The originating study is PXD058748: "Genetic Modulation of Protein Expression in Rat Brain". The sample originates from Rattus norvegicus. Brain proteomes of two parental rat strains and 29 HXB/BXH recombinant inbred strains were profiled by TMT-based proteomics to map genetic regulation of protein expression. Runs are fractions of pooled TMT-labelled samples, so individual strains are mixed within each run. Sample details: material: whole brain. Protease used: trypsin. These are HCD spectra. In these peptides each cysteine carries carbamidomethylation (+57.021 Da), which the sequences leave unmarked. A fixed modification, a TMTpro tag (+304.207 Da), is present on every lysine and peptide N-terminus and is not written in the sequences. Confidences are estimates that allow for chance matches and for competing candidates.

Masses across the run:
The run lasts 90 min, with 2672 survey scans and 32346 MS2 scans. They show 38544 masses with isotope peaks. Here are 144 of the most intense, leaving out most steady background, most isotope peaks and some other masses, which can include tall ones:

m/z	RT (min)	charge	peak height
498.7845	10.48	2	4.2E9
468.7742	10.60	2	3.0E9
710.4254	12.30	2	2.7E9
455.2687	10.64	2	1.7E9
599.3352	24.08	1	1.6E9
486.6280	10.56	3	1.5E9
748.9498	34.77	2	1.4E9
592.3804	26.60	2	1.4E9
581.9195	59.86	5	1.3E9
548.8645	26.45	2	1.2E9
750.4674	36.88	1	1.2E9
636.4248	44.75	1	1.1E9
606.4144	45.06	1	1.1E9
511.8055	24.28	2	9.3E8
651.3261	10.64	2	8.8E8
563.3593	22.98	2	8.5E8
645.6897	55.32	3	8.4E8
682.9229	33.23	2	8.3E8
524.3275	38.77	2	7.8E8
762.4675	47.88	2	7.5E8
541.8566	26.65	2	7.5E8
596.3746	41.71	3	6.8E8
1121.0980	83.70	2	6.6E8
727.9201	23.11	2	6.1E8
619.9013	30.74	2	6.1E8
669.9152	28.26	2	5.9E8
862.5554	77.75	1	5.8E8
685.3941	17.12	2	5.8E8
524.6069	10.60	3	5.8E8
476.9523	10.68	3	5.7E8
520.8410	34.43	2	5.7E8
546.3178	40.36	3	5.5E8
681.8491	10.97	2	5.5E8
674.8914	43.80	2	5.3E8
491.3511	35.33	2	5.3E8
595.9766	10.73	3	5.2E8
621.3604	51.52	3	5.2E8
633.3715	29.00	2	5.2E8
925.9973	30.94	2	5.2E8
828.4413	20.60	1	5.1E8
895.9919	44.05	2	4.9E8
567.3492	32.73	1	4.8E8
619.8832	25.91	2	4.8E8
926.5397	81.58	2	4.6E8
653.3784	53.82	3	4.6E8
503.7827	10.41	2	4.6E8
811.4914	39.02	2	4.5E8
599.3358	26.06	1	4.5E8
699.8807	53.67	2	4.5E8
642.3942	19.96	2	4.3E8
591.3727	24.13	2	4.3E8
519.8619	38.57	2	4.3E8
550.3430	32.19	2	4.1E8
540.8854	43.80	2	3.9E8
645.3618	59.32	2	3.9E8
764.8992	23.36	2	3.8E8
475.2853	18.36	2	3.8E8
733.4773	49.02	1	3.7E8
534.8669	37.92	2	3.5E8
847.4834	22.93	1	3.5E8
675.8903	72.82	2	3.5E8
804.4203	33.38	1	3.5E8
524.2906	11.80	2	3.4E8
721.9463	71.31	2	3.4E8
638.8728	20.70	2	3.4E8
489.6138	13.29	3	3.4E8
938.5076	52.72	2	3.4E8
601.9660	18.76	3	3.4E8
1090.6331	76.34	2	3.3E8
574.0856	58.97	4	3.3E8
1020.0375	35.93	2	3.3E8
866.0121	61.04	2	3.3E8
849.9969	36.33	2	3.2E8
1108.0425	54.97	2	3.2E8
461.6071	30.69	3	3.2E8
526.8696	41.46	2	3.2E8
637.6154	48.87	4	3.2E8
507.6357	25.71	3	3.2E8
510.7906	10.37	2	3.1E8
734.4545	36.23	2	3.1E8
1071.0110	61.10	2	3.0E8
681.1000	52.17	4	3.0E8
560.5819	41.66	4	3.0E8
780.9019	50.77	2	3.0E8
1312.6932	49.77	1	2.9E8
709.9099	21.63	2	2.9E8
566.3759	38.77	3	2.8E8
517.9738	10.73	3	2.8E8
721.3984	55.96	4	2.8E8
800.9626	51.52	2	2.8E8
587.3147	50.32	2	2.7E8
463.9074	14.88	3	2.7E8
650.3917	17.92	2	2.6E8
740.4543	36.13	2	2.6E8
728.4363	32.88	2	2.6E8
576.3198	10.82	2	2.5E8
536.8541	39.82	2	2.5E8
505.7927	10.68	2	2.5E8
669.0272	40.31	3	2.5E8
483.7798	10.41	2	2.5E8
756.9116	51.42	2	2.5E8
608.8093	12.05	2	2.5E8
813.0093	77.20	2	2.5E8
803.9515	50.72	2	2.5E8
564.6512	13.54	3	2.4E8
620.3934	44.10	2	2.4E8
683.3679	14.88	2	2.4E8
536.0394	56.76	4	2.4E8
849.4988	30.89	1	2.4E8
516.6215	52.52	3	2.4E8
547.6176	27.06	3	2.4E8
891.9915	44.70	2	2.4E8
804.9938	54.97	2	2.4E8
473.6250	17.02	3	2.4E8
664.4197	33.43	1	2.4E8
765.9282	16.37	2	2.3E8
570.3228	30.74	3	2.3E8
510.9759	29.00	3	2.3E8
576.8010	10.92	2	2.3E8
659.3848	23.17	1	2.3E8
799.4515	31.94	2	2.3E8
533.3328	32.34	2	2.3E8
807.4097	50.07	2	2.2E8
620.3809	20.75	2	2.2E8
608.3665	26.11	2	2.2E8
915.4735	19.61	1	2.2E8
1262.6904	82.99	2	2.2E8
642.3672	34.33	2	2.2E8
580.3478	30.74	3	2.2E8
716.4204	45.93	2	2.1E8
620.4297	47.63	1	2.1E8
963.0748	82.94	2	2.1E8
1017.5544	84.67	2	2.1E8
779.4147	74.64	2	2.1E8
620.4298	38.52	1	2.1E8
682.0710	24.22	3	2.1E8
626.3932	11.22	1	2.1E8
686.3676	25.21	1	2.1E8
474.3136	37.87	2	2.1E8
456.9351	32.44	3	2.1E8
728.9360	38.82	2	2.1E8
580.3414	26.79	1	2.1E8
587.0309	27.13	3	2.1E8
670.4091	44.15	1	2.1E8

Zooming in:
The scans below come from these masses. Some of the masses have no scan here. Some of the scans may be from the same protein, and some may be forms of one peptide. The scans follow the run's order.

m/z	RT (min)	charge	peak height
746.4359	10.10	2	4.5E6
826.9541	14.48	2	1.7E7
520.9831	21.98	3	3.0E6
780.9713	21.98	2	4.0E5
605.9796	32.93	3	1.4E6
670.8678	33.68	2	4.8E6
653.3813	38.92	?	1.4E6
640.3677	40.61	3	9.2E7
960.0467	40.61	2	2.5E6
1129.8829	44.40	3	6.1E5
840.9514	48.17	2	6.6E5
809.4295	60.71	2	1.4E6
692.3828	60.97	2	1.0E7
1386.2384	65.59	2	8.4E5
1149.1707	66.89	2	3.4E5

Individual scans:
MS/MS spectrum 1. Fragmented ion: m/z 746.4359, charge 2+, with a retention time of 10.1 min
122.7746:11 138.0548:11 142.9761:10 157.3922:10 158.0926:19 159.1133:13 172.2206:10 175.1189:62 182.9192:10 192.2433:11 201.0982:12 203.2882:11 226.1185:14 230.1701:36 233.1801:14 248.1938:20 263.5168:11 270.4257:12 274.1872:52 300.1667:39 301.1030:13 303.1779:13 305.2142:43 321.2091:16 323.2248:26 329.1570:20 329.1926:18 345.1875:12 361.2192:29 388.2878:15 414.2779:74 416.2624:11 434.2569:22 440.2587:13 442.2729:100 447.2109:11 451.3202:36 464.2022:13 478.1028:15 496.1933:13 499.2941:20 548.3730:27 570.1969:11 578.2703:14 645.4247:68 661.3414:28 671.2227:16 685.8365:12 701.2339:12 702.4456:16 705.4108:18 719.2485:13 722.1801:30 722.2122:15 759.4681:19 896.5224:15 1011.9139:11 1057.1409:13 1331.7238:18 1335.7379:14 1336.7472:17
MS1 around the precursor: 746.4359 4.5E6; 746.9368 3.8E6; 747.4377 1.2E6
Ranked matches:
- HGPHGGPPK	99%
From: IQ motif and SEC7 domain-containing protein 1 (Iqsec1, A0A0G2JUG7)
Matched peaks: cleaved tag (305.2142) | a1 (414.2779) | b1 (442.2729) | y1 (451.3202) | b2 (499.2941) | y2 (548.3730) | y3 (645.4247) | y4 (702.4456) | y5 (759.4681) | y6 (896.5224)

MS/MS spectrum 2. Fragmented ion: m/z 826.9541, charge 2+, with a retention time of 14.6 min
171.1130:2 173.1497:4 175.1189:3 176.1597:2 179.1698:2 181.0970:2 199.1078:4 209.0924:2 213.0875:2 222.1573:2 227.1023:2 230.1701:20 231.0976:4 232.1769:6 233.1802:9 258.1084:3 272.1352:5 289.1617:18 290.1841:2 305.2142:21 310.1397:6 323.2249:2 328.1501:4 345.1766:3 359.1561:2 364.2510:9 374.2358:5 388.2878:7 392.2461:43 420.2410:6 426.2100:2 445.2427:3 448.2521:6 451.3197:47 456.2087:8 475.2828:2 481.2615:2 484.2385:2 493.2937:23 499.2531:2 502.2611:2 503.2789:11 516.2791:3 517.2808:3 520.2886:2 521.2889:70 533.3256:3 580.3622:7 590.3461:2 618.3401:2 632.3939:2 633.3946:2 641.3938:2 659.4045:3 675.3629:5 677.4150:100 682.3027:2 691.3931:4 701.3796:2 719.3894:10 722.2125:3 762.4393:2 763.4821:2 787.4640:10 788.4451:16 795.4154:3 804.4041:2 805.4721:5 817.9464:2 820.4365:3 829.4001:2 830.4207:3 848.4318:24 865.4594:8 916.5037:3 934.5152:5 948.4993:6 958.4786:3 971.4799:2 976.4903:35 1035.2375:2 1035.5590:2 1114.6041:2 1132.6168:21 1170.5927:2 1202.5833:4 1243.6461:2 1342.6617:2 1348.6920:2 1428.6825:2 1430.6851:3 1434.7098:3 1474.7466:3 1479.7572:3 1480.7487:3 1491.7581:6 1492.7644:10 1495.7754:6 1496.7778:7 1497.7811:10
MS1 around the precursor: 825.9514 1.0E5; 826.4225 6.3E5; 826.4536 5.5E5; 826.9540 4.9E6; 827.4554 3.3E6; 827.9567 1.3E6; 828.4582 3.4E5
Ranked matches:
- SEPTEQPEK	99%
From: Atlastin-1 (Atl1, Q6PST4)
Matched peaks: int. PT-CO (171.1130) | int. PT-H2O (181.0970) | int. PT (199.1078) | int. EP-H2O (209.0924) | int. TE-H2O (213.0875) | int. EP (227.1023) | int. TE (231.0976) | int. EQ (258.1084) | cleaved tag (305.2142) | int. EPT-H2O (310.1397) | int. EPT (328.1501) | int. TEQ (359.1561) | a1 (364.2510) | b1 (392.2461) | y1 (451.3197) | int. PTEQ (456.2087) | a2 (493.2937) | b2-H2O (503.2789) | b2 (521.2889) | y2 (580.3622) | a3 (590.3461) | b3 (618.3401) | y3-H2O (659.4045) | y3 (677.4150) | int. PTEQPE (682.3027) | a4 (691.3931) | b4-H2O (701.3796) | b4 (719.3894) | y4-H2O (787.4640) | y4-NH3 (788.4451) | y4 (805.4721) | precursor-H2O^2 (817.9464) | a5 (820.4365) | b5-H2O (830.4207) | b5 (848.4318) | y5-H2O (916.5037) | y5 (934.5152) | a6 (948.4993) | b6-H2O (958.4786) | b6 (976.4903) | y6 (1035.5590) | y7-H2O (1114.6041) | y7 (1132.6168) | b8 (1202.5833) | y8-H2O (1243.6461)

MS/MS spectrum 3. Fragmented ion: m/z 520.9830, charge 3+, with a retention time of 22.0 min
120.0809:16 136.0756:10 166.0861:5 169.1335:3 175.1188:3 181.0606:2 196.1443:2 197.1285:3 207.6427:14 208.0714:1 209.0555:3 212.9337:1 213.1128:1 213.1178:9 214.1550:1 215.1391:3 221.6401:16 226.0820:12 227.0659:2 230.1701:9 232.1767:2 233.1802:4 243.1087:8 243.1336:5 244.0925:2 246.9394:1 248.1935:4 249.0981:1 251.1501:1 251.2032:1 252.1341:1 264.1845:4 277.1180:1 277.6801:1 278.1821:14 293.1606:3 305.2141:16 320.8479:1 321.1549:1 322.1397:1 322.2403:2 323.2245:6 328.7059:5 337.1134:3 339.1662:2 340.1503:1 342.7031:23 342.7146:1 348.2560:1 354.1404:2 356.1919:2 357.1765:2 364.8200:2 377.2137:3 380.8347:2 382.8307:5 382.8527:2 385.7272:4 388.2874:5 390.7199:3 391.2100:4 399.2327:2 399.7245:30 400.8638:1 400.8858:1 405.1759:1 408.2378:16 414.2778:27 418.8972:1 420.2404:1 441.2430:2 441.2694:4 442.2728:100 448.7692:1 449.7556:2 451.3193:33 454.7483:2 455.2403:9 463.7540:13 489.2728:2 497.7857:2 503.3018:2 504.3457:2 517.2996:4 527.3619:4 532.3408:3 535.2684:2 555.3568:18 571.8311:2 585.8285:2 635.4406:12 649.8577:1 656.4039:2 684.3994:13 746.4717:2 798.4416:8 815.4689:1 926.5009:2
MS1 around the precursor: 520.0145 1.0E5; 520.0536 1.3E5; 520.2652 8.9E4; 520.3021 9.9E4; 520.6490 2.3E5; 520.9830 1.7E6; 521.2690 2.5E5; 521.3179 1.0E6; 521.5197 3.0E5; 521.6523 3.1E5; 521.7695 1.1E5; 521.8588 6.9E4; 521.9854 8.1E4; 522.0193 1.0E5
Ranked matches:
- HLENQIAK	95%
From: RB1-inducible coiled-coil protein 1 (Rb1cc1, D3ZHK4)
Matched peaks: int. LE-CO (215.1391) | b1^2 (221.6401) | int. EN-H2O (226.0820) | int. NQ (243.1087) | int. LE (243.1336) | int. EN (244.0925) | b2^2 (278.1821) | cleaved tag (305.2141) | int. LEN-H2O (339.1662) | b3^2 (342.7031) | int. NQI (356.1919) | int. LEN (357.1765) | b4-H2O^2 (390.7199) | b4-NH3^2 (391.2100) | b4^2 (399.7245) | a1 (414.2778) | b1 (442.2728) | y1 (451.3193) | b5-H2O^2 (454.7483) | b5-NH3^2 (455.2403) | b5^2 (463.7540) | y2-H2O (504.3457) | a2 (527.3619) | b2 (555.3568) | y3 (635.4406) | a3 (656.4039) | b3 (684.3994) | y4-NH3 (746.4717) | b4 (798.4416) | b5 (926.5009)

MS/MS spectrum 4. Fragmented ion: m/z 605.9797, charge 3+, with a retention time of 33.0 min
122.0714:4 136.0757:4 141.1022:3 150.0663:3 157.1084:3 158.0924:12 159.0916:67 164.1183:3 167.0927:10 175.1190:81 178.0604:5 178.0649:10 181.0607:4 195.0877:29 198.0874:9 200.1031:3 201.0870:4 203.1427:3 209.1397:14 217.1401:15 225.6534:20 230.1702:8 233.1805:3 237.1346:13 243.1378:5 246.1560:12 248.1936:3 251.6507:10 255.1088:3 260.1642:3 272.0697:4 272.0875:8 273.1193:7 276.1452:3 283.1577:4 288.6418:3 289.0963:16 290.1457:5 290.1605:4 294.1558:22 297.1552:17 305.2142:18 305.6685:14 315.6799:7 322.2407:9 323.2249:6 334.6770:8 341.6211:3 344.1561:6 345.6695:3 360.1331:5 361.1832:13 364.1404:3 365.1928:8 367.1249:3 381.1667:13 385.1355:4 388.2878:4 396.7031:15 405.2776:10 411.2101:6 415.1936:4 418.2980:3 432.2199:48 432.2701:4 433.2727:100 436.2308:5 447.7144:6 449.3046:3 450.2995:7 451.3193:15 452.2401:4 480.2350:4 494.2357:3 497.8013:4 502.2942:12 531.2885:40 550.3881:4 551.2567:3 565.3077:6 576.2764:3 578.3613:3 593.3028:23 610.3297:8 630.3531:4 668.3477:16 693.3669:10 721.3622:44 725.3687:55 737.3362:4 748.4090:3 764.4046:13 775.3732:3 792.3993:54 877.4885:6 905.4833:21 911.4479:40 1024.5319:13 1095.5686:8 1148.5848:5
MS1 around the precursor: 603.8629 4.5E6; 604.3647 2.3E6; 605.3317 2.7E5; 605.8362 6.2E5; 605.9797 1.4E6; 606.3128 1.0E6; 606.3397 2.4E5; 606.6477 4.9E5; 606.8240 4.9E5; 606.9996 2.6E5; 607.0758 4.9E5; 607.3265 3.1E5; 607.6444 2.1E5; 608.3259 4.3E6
Ranked matches:
- QCQALWGHVAADR	99%
From: ADAM metallopeptidase domain 11 (Adam11, D4A6U1)
Matched peaks: y1-H2O (157.1084) | y1-NH3 (158.0924) | imm. W (159.0916) | int. GH-CO (167.0927) | y1 (175.1190) | int. GH (195.0877) | int. QA (200.1031) | int. HV-CO (209.1397) | int. HV (237.1346) | y2-NH3 (273.1193) | int. CQ (289.0963) | y2 (290.1457) | int. GHV (294.1558) | cleaved tag (305.2142) | y6^2 (334.6770) | y3-NH3 (344.1561) | int. CQA (360.1331) | y3 (361.1832) | int. GHVA (365.1928) | int. WGH (381.1667) | a1 (405.2776) | y4-NH3 (415.1936) | y4 (432.2199) | b1 (433.2727) | y8-NH3^2 (447.7144) | int. WGHV (480.2350) | y5 (531.2885) | a2 (565.3077) | b2-NH3 (576.2764) | b2 (593.3028) | y6 (668.3477) | a3 (693.3669) | b3 (721.3622) | y7 (725.3687) | a4 (764.4046) | b4-NH3 (775.3732) | b4 (792.3993) | a5 (877.4885) | b5 (905.4833) | y8 (911.4479) | y9 (1024.5319) | y10 (1095.5686) | b7 (1148.5848)

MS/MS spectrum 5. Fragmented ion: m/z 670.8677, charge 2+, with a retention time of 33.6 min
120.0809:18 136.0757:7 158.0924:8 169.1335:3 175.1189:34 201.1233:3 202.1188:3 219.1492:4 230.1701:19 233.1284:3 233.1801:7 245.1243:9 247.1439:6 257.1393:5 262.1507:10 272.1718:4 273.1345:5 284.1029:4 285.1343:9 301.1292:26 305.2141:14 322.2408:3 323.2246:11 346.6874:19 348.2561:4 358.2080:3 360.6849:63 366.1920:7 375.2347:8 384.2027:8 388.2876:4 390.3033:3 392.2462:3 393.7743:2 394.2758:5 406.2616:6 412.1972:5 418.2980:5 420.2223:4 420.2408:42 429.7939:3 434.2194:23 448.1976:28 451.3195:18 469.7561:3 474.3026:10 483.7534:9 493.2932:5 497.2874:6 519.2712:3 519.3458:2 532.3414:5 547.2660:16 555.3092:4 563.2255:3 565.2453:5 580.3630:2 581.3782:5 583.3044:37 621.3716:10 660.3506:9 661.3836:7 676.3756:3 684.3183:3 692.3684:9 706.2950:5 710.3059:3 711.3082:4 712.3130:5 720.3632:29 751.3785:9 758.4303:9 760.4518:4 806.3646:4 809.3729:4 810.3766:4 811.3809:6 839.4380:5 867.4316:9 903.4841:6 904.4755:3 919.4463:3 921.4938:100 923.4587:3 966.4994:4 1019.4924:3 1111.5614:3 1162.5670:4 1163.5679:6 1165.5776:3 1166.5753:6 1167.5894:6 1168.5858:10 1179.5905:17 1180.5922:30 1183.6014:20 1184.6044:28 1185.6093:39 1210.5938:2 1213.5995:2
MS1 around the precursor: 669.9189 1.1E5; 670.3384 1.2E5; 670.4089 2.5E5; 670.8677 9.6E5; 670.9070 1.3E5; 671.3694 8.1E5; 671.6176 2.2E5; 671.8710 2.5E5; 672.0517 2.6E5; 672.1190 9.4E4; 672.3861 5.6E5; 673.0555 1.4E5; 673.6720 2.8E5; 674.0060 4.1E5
Ranked matches:
- DYHFVISR	99%
From: Disks large homolog 2 (Dlg2, Q63622)
Matched peaks: imm. F (120.0809) | imm. Y (136.0757) | y1-NH3 (158.0924) | y1 (175.1189) | y2-NH3 (245.1243) | y2 (262.1507) | cleaved tag (305.2141) | y3-NH3 (358.2080) | y3 (375.2347) | int. HFV (384.2027) | a1 (392.2462) | b1 (420.2408) | b4^2 (434.2194) | int. YHF (448.1976) | y4 (474.3026) | b5^2 (483.7534) | int. HFVI (497.2874) | int. YHFV (547.2660) | a2 (555.3092) | b2 (583.3044) | y5 (621.3716) | a3 (692.3684) | b3 (720.3632) | y6 (758.4303) | a4 (839.4380) | b4 (867.4316) | y7-H2O (903.4841) | y7-NH3 (904.4755) | y7 (921.4938) | b5 (966.4994)

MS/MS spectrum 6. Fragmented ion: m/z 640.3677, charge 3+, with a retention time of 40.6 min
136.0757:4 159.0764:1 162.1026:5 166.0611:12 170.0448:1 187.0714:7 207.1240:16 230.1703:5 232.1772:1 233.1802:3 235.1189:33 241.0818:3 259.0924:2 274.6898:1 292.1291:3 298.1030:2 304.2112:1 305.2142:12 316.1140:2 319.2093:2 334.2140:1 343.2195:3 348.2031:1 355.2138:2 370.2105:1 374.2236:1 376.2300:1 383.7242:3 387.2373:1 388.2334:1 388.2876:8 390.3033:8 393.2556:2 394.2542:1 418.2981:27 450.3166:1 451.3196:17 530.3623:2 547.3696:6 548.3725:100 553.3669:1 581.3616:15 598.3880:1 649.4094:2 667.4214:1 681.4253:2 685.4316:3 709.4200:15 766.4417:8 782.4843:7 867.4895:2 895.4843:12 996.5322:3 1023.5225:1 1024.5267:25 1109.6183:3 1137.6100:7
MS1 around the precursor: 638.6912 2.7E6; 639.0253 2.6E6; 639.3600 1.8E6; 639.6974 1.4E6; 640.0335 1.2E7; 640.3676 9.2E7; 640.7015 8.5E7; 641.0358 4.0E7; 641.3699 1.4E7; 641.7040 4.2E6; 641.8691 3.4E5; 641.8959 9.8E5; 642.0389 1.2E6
Ranked matches:
- IYQGEELPHPK	99%
From: Atlastin-1 (Atl1, Q6PST4)
Matched peaks: imm. Y (136.0757) | int. GE-CO (159.0764) | int. GE (187.0714) | int. PH-CO (207.1240) | int. PH (235.1189) | int. EE-H2O (241.0818) | int. EE (259.0924) | y2^2 (274.6898) | int. YQ (292.1291) | int. GEE-H2O (298.1030) | cleaved tag (305.2142) | int. GEE (316.1140) | y3^2 (343.2195) | int. LPH (348.2031) | a1 (390.3033) | b1 (418.2981) | y1 (451.3196) | y2-H2O (530.3623) | y2 (548.3725) | a2 (553.3669) | b2 (581.3616) | y3-H2O (667.4214) | a3 (681.4253) | y3 (685.4316) | b3 (709.4200) | b4 (766.4417) | y4 (782.4843) | a5 (867.4895) | b5 (895.4843) | a6 (996.5322) | b6 (1024.5267) | a7 (1109.6183) | b7 (1137.6100)

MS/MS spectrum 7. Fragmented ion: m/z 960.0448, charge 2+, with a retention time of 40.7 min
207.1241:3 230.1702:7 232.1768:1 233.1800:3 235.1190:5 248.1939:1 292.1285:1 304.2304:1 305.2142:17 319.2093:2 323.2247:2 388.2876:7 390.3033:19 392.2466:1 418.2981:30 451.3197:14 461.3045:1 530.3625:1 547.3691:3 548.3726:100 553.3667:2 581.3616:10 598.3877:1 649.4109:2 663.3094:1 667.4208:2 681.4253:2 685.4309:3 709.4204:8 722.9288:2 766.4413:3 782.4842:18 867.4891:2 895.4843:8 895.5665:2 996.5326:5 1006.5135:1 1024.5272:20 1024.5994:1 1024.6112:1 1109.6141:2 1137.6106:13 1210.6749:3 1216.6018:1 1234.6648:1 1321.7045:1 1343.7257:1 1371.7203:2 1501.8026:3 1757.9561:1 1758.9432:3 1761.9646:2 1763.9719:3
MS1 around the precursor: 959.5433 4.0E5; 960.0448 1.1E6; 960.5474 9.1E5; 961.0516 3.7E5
The same neutral mass as scan 6, at another charge and at about the same time. Recurring here: scan 6's b4, b5, b6, b7, y1, y2, y3 and y4.
Ranked matches:
- IYQGEELPHPK	99%
From: Atlastin-1 (Atl1, Q6PST4)
Matched peaks: int. PH-CO (207.1241) | int. PH (235.1190) | int. YQ (292.1285) | cleaved tag (305.2142) | a1 (390.3033) | b1 (418.2981) | y1 (451.3197) | y2-H2O (530.3625) | y2 (548.3726) | a2 (553.3667) | b2 (581.3616) | y3-H2O (667.4208) | a3 (681.4253) | y3 (685.4309) | b3 (709.4204) | b4 (766.4413) | y4 (782.4842) | a5 (867.4891) | b5 (895.4843) | y5 (895.5665) | a6 (996.5326) | b6-H2O (1006.5135) | b6 (1024.5272) | y6 (1024.6112) | a7 (1109.6141) | b7 (1137.6106) | y8 (1210.6749) | b8 (1234.6648) | y9-NH3 (1321.7045) | a9 (1343.7257) | b9 (1371.7203) | y10 (1501.8026)

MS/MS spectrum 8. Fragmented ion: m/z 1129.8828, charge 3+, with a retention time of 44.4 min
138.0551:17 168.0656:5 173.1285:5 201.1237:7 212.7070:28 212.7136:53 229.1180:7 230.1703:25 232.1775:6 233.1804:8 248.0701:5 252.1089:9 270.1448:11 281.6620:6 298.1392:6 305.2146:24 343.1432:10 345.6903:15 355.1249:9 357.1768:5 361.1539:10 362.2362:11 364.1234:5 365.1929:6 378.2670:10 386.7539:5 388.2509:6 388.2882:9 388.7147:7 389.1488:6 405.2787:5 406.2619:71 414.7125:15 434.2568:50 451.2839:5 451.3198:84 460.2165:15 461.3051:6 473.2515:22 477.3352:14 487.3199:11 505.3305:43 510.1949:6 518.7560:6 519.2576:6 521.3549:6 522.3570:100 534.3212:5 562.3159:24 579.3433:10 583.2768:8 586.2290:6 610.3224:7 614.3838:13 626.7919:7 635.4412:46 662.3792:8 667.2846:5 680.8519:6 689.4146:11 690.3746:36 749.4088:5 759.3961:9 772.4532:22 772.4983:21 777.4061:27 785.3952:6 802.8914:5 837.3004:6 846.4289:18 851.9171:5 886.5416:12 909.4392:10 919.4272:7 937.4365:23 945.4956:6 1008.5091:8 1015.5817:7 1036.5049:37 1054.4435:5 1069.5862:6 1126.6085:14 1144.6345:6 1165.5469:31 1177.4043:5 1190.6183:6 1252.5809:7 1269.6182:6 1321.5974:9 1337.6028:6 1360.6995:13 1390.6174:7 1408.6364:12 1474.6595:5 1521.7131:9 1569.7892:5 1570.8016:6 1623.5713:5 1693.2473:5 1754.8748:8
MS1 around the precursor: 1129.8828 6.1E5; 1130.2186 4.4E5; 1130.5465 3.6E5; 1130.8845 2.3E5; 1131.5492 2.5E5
Ranked matches:
- EQQSCVESSSICSIQTDEENHLAK	99%
From: SR-related CTD-associated factor 11 (Scaf11, A0A8I6GKB6)
Matched peaks: int. SI-CO (173.1285) | int. SI (201.1237) | int. VE (229.1180) | int. SC (248.0701) | int. NH (252.1089) | cleaved tag (305.2146) | int. SIC-H2O (343.1432) | int. SIC (361.1539) | int. NHL (365.1929) | y4^2 (386.7539) | int. CVE (389.1488) | a1 (406.2619) | b1 (434.2568) | y1 (451.3198) | y2-NH3 (505.3305) | int. EENH (510.1949) | y2 (522.3570) | a2 (534.3212) | b2 (562.3159) | y3 (635.4412) | a3 (662.3792) | y9^2 (680.8519) | b3 (690.3746) | a4 (749.4088) | b4-H2O (759.3961) | y4 (772.4983) | b4 (777.4061) | y5 (886.5416) | a5 (909.4392) | b5-H2O (919.4272) | b5 (937.4365) | a6 (1008.5091) | y6 (1015.5817) | b6 (1036.5049) | y7-H2O (1126.6085) | y7 (1144.6345) | b7 (1165.5469) | b8 (1252.5809) | b9-H2O (1321.5974) | y9 (1360.6995) | b10-H2O (1408.6364) | b11-H2O (1521.7131)

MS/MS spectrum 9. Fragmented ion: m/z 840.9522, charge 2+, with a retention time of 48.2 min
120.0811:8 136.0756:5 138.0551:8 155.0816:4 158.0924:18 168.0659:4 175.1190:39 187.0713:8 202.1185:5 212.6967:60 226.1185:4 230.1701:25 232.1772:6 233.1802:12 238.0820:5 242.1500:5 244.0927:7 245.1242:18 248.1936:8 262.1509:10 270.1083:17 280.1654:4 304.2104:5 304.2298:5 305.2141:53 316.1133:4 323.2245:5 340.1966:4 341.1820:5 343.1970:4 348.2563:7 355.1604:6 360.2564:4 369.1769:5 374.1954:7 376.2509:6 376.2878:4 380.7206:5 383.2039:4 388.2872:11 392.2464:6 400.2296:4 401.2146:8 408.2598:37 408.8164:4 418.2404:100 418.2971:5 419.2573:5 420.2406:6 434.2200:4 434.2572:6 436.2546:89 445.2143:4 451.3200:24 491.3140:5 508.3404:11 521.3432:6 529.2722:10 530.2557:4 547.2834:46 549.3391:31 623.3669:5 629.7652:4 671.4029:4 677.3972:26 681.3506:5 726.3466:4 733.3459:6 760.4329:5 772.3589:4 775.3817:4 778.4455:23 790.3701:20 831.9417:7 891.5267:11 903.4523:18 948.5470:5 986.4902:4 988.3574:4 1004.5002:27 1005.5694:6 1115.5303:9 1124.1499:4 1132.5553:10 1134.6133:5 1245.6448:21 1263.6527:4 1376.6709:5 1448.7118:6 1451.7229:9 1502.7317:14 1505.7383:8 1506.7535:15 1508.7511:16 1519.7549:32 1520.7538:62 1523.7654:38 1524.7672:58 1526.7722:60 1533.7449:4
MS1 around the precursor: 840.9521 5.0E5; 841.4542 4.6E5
Ranked matches:
- MLQTLGGEEGVSR	99%
From: General transcription factor 3C polypeptide 5 (Gtf3c5, A1L1K6)
Matched peaks: y1-NH3 (158.0924) | y1 (175.1190) | int. GE (187.0713) | int. LQ (242.1500) | int. GGE (244.0927) | y2-NH3 (245.1242) | y2 (262.1509) | cleaved tag (305.2141) | int. GEE (316.1133) | int. LQT (343.1970) | y4-H2O (400.2296) | y4-NH3 (401.2146) | a1 (408.2598) | y4 (418.2404) | b1 (436.2546) | a2 (521.3432) | y5-H2O (529.2722) | y5-NH3 (530.2557) | y5 (547.2834) | b2 (549.3391) | b3 (677.3972) | y7 (733.3459) | b4-H2O (760.4329) | y8-H2O (772.3589) | b4 (778.4455) | y8 (790.3701) | precursor-H2O^2 (831.9417) | b5 (891.5267) | y9 (903.4523) | b6 (948.5470) | y10-H2O (986.4902) | y10 (1004.5002) | b7 (1005.5694) | y11-NH3 (1115.5303) | y11 (1132.5553) | b8 (1134.6133) | y12 (1245.6448) | b9 (1263.6527)

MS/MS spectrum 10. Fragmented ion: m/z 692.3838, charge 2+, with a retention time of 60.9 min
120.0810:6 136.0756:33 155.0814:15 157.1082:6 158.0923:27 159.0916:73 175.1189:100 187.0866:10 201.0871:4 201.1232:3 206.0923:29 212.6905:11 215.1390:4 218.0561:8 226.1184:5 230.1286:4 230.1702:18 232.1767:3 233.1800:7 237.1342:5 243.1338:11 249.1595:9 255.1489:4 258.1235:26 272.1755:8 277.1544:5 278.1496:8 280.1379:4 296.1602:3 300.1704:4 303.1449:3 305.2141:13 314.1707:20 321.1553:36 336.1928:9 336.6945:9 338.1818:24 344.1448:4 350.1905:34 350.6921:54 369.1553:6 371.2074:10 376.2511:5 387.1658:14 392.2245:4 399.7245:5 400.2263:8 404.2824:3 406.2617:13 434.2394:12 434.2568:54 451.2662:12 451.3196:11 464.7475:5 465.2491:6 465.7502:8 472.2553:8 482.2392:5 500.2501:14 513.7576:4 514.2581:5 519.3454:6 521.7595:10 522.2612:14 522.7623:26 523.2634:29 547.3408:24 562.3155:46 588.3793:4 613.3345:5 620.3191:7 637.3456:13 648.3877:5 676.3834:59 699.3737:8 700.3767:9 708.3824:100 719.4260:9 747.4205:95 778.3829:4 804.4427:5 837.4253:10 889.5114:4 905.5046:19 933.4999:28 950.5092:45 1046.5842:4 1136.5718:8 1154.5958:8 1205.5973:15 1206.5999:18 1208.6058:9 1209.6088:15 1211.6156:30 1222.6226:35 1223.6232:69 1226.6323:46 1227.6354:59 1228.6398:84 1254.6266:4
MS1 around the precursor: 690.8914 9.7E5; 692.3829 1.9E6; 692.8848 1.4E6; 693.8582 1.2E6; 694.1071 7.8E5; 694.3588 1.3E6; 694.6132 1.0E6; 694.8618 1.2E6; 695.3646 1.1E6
Ranked matches:
- EIEAWIYR	99%
From: MAP kinase-activating death domain protein (Madd, O08873)
Matched peaks: imm. Y (136.0756) | y1-H2O (157.1082) | y1-NH3 (158.0923) | imm. W (159.0916) | y1 (175.1189) | int. EA (201.0871) | int. IE-CO (215.1390) | int. AW-CO (230.1286) | int. IE (243.1338) | int. IY-CO (249.1595) | int. AW (258.1235) | int. WI-CO (272.1755) | int. IY (277.1544) | int. IEA-H2O (296.1602) | int. WI (300.1704) | cleaved tag (305.2141) | int. IEA (314.1707) | y2-NH3 (321.1553) | y2 (338.1818) | int. EAW-H2O (369.1553) | int. AWI (371.2074) | int. EAW (387.1658) | a1 (406.2617) | y3-NH3 (434.2394) | b1 (434.2568) | y3 (451.2662) | int. IEAW (500.2501) | a2 (519.3454) | b2 (547.3408) | y4-NH3 (620.3191) | y4 (637.3456) | a3 (648.3877) | b3 (676.3834) | y5 (708.3824) | a4 (719.4260) | b4 (747.4205) | y6 (837.4253) | a5 (905.5046) | b5 (933.4999) | y7 (950.5092) | b6 (1046.5842)

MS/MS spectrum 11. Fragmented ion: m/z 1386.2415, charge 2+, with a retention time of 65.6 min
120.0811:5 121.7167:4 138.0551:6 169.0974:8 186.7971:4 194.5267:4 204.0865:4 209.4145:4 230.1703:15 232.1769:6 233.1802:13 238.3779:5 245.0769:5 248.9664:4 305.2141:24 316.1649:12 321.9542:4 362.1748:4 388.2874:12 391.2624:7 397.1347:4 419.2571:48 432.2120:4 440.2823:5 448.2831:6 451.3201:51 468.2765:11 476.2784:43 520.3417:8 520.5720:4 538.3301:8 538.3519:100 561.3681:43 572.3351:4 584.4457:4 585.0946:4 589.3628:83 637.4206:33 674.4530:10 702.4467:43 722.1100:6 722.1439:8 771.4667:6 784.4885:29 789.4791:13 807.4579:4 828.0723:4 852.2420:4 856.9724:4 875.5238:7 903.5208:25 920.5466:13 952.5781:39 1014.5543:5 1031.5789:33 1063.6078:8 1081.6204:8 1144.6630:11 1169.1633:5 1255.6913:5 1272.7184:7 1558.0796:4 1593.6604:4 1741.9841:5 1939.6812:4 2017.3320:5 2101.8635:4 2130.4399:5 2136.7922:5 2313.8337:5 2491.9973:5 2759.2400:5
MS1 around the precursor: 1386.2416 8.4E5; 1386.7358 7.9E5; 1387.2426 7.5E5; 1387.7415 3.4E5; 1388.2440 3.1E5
Ranked matches:
- NGLLSNQLQSSEDEPAFVSK	99%
From: A-type voltage-gated potassium channel KCND2 (Kcnd2, Q63881)
Matched peaks: imm. F (120.0811) | int. PA (169.0974) | int. ED (245.0769) | cleaved tag (305.2141) | int. PAF (316.1649) | a1 (391.2624) | b1 (419.2571) | a2 (448.2831) | y1 (451.3201) | b2 (476.2784) | y2-H2O (520.3417) | y2 (538.3519) | a3 (561.3681) | b3-NH3 (572.3351) | b3 (589.3628) | y3 (637.4206) | a4 (674.4530) | b4 (702.4467) | b5-H2O (771.4667) | y4 (784.4885) | b5 (789.4791) | a6 (875.5238) | b6 (903.5208) | y6 (952.5781) | b7-NH3 (1014.5543) | b7 (1031.5789) | y7-H2O (1063.6078) | y7 (1081.6204) | b8 (1144.6630) | b9-NH3 (1255.6913) | b9 (1272.7184)

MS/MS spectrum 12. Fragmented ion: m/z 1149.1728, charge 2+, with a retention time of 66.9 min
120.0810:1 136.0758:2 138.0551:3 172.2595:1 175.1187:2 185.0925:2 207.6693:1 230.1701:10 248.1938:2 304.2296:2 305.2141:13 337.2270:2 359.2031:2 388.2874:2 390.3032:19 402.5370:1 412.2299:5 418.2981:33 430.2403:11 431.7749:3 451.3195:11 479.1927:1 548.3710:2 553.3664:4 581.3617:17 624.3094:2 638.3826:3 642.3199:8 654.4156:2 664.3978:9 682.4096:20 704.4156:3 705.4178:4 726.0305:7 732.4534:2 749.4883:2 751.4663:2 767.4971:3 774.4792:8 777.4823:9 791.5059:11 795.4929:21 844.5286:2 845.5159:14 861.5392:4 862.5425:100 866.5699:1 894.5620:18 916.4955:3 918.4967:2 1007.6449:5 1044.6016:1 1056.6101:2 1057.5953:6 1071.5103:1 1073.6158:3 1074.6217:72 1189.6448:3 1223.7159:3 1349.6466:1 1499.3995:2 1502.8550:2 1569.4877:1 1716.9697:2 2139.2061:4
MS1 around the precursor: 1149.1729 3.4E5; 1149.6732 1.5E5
Ranked matches:
- LYTLVLTDPDAPSRK	99%
From: Phosphatidylethanolamine-binding protein 1 (Pebp1, P31044)
Matched peaks: imm. Y (136.0758) | int. PS (185.0925) | cleaved tag (305.2141) | a1 (390.3032) | int. APSR (412.2299) | b1 (418.2981) | y1 (451.3195) | a2 (553.3664) | b2 (581.3617) | int. PDAPSR (624.3094) | a3 (654.4156) | b3-H2O (664.3978) | b3 (682.4096) | a4 (767.4971) | y4-NH3 (774.4792) | b4-H2O (777.4823) | y4 (791.5059) | b4 (795.4929) | y5-H2O (844.5286) | y5-NH3 (845.5159) | y5 (862.5425) | a5 (866.5699) | b5 (894.5620) | b6 (1007.6449) | y7-H2O (1056.6101) | y7-NH3 (1057.5953) | y7 (1074.6217) | y8 (1189.6448) | b8 (1223.7159) | y11 (1502.8550) | y13 (1716.9697)

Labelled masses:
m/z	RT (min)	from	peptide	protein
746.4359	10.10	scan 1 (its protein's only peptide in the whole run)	HGPHGGPPK	Iqsec1 (rests on one peptide)
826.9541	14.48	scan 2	SEPTEQPEK	Atl1
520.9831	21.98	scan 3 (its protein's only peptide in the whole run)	HLENQIAK	Rb1cc1 (rests on one peptide)
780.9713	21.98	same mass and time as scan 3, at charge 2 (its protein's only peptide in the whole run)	HLENQIAK	Rb1cc1 (rests on one peptide)
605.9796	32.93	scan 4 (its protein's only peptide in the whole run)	QCQALWGHVAADR	Adam11 (rests on one peptide)
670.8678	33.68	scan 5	DYHFVISR	Dlg2
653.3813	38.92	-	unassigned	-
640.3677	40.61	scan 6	IYQGEELPHPK	Atl1
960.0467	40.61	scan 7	IYQGEELPHPK	Atl1
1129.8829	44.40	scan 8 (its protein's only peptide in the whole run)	EQQSCVESSSICSIQTDEENHLAK	Scaf11 (rests on one peptide)
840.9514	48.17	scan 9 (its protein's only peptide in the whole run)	MLQTLGGEEGVSR	Gtf3c5 (rests on one peptide)
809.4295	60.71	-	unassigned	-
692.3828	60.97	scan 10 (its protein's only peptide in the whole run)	EIEAWIYR	Madd (rests on one peptide)
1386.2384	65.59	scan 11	NGLLSNQLQSSEDEPAFVSK	Kcnd2
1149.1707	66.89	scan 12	LYTLVLTDPDAPSRK	Pebp1

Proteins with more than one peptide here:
- Scans 2, 6 and 7: 2 peptides of Atlastin-1 (Atl1, Q6PST4). These scans cover residues 335-345 and 547-555 of its 558 residues.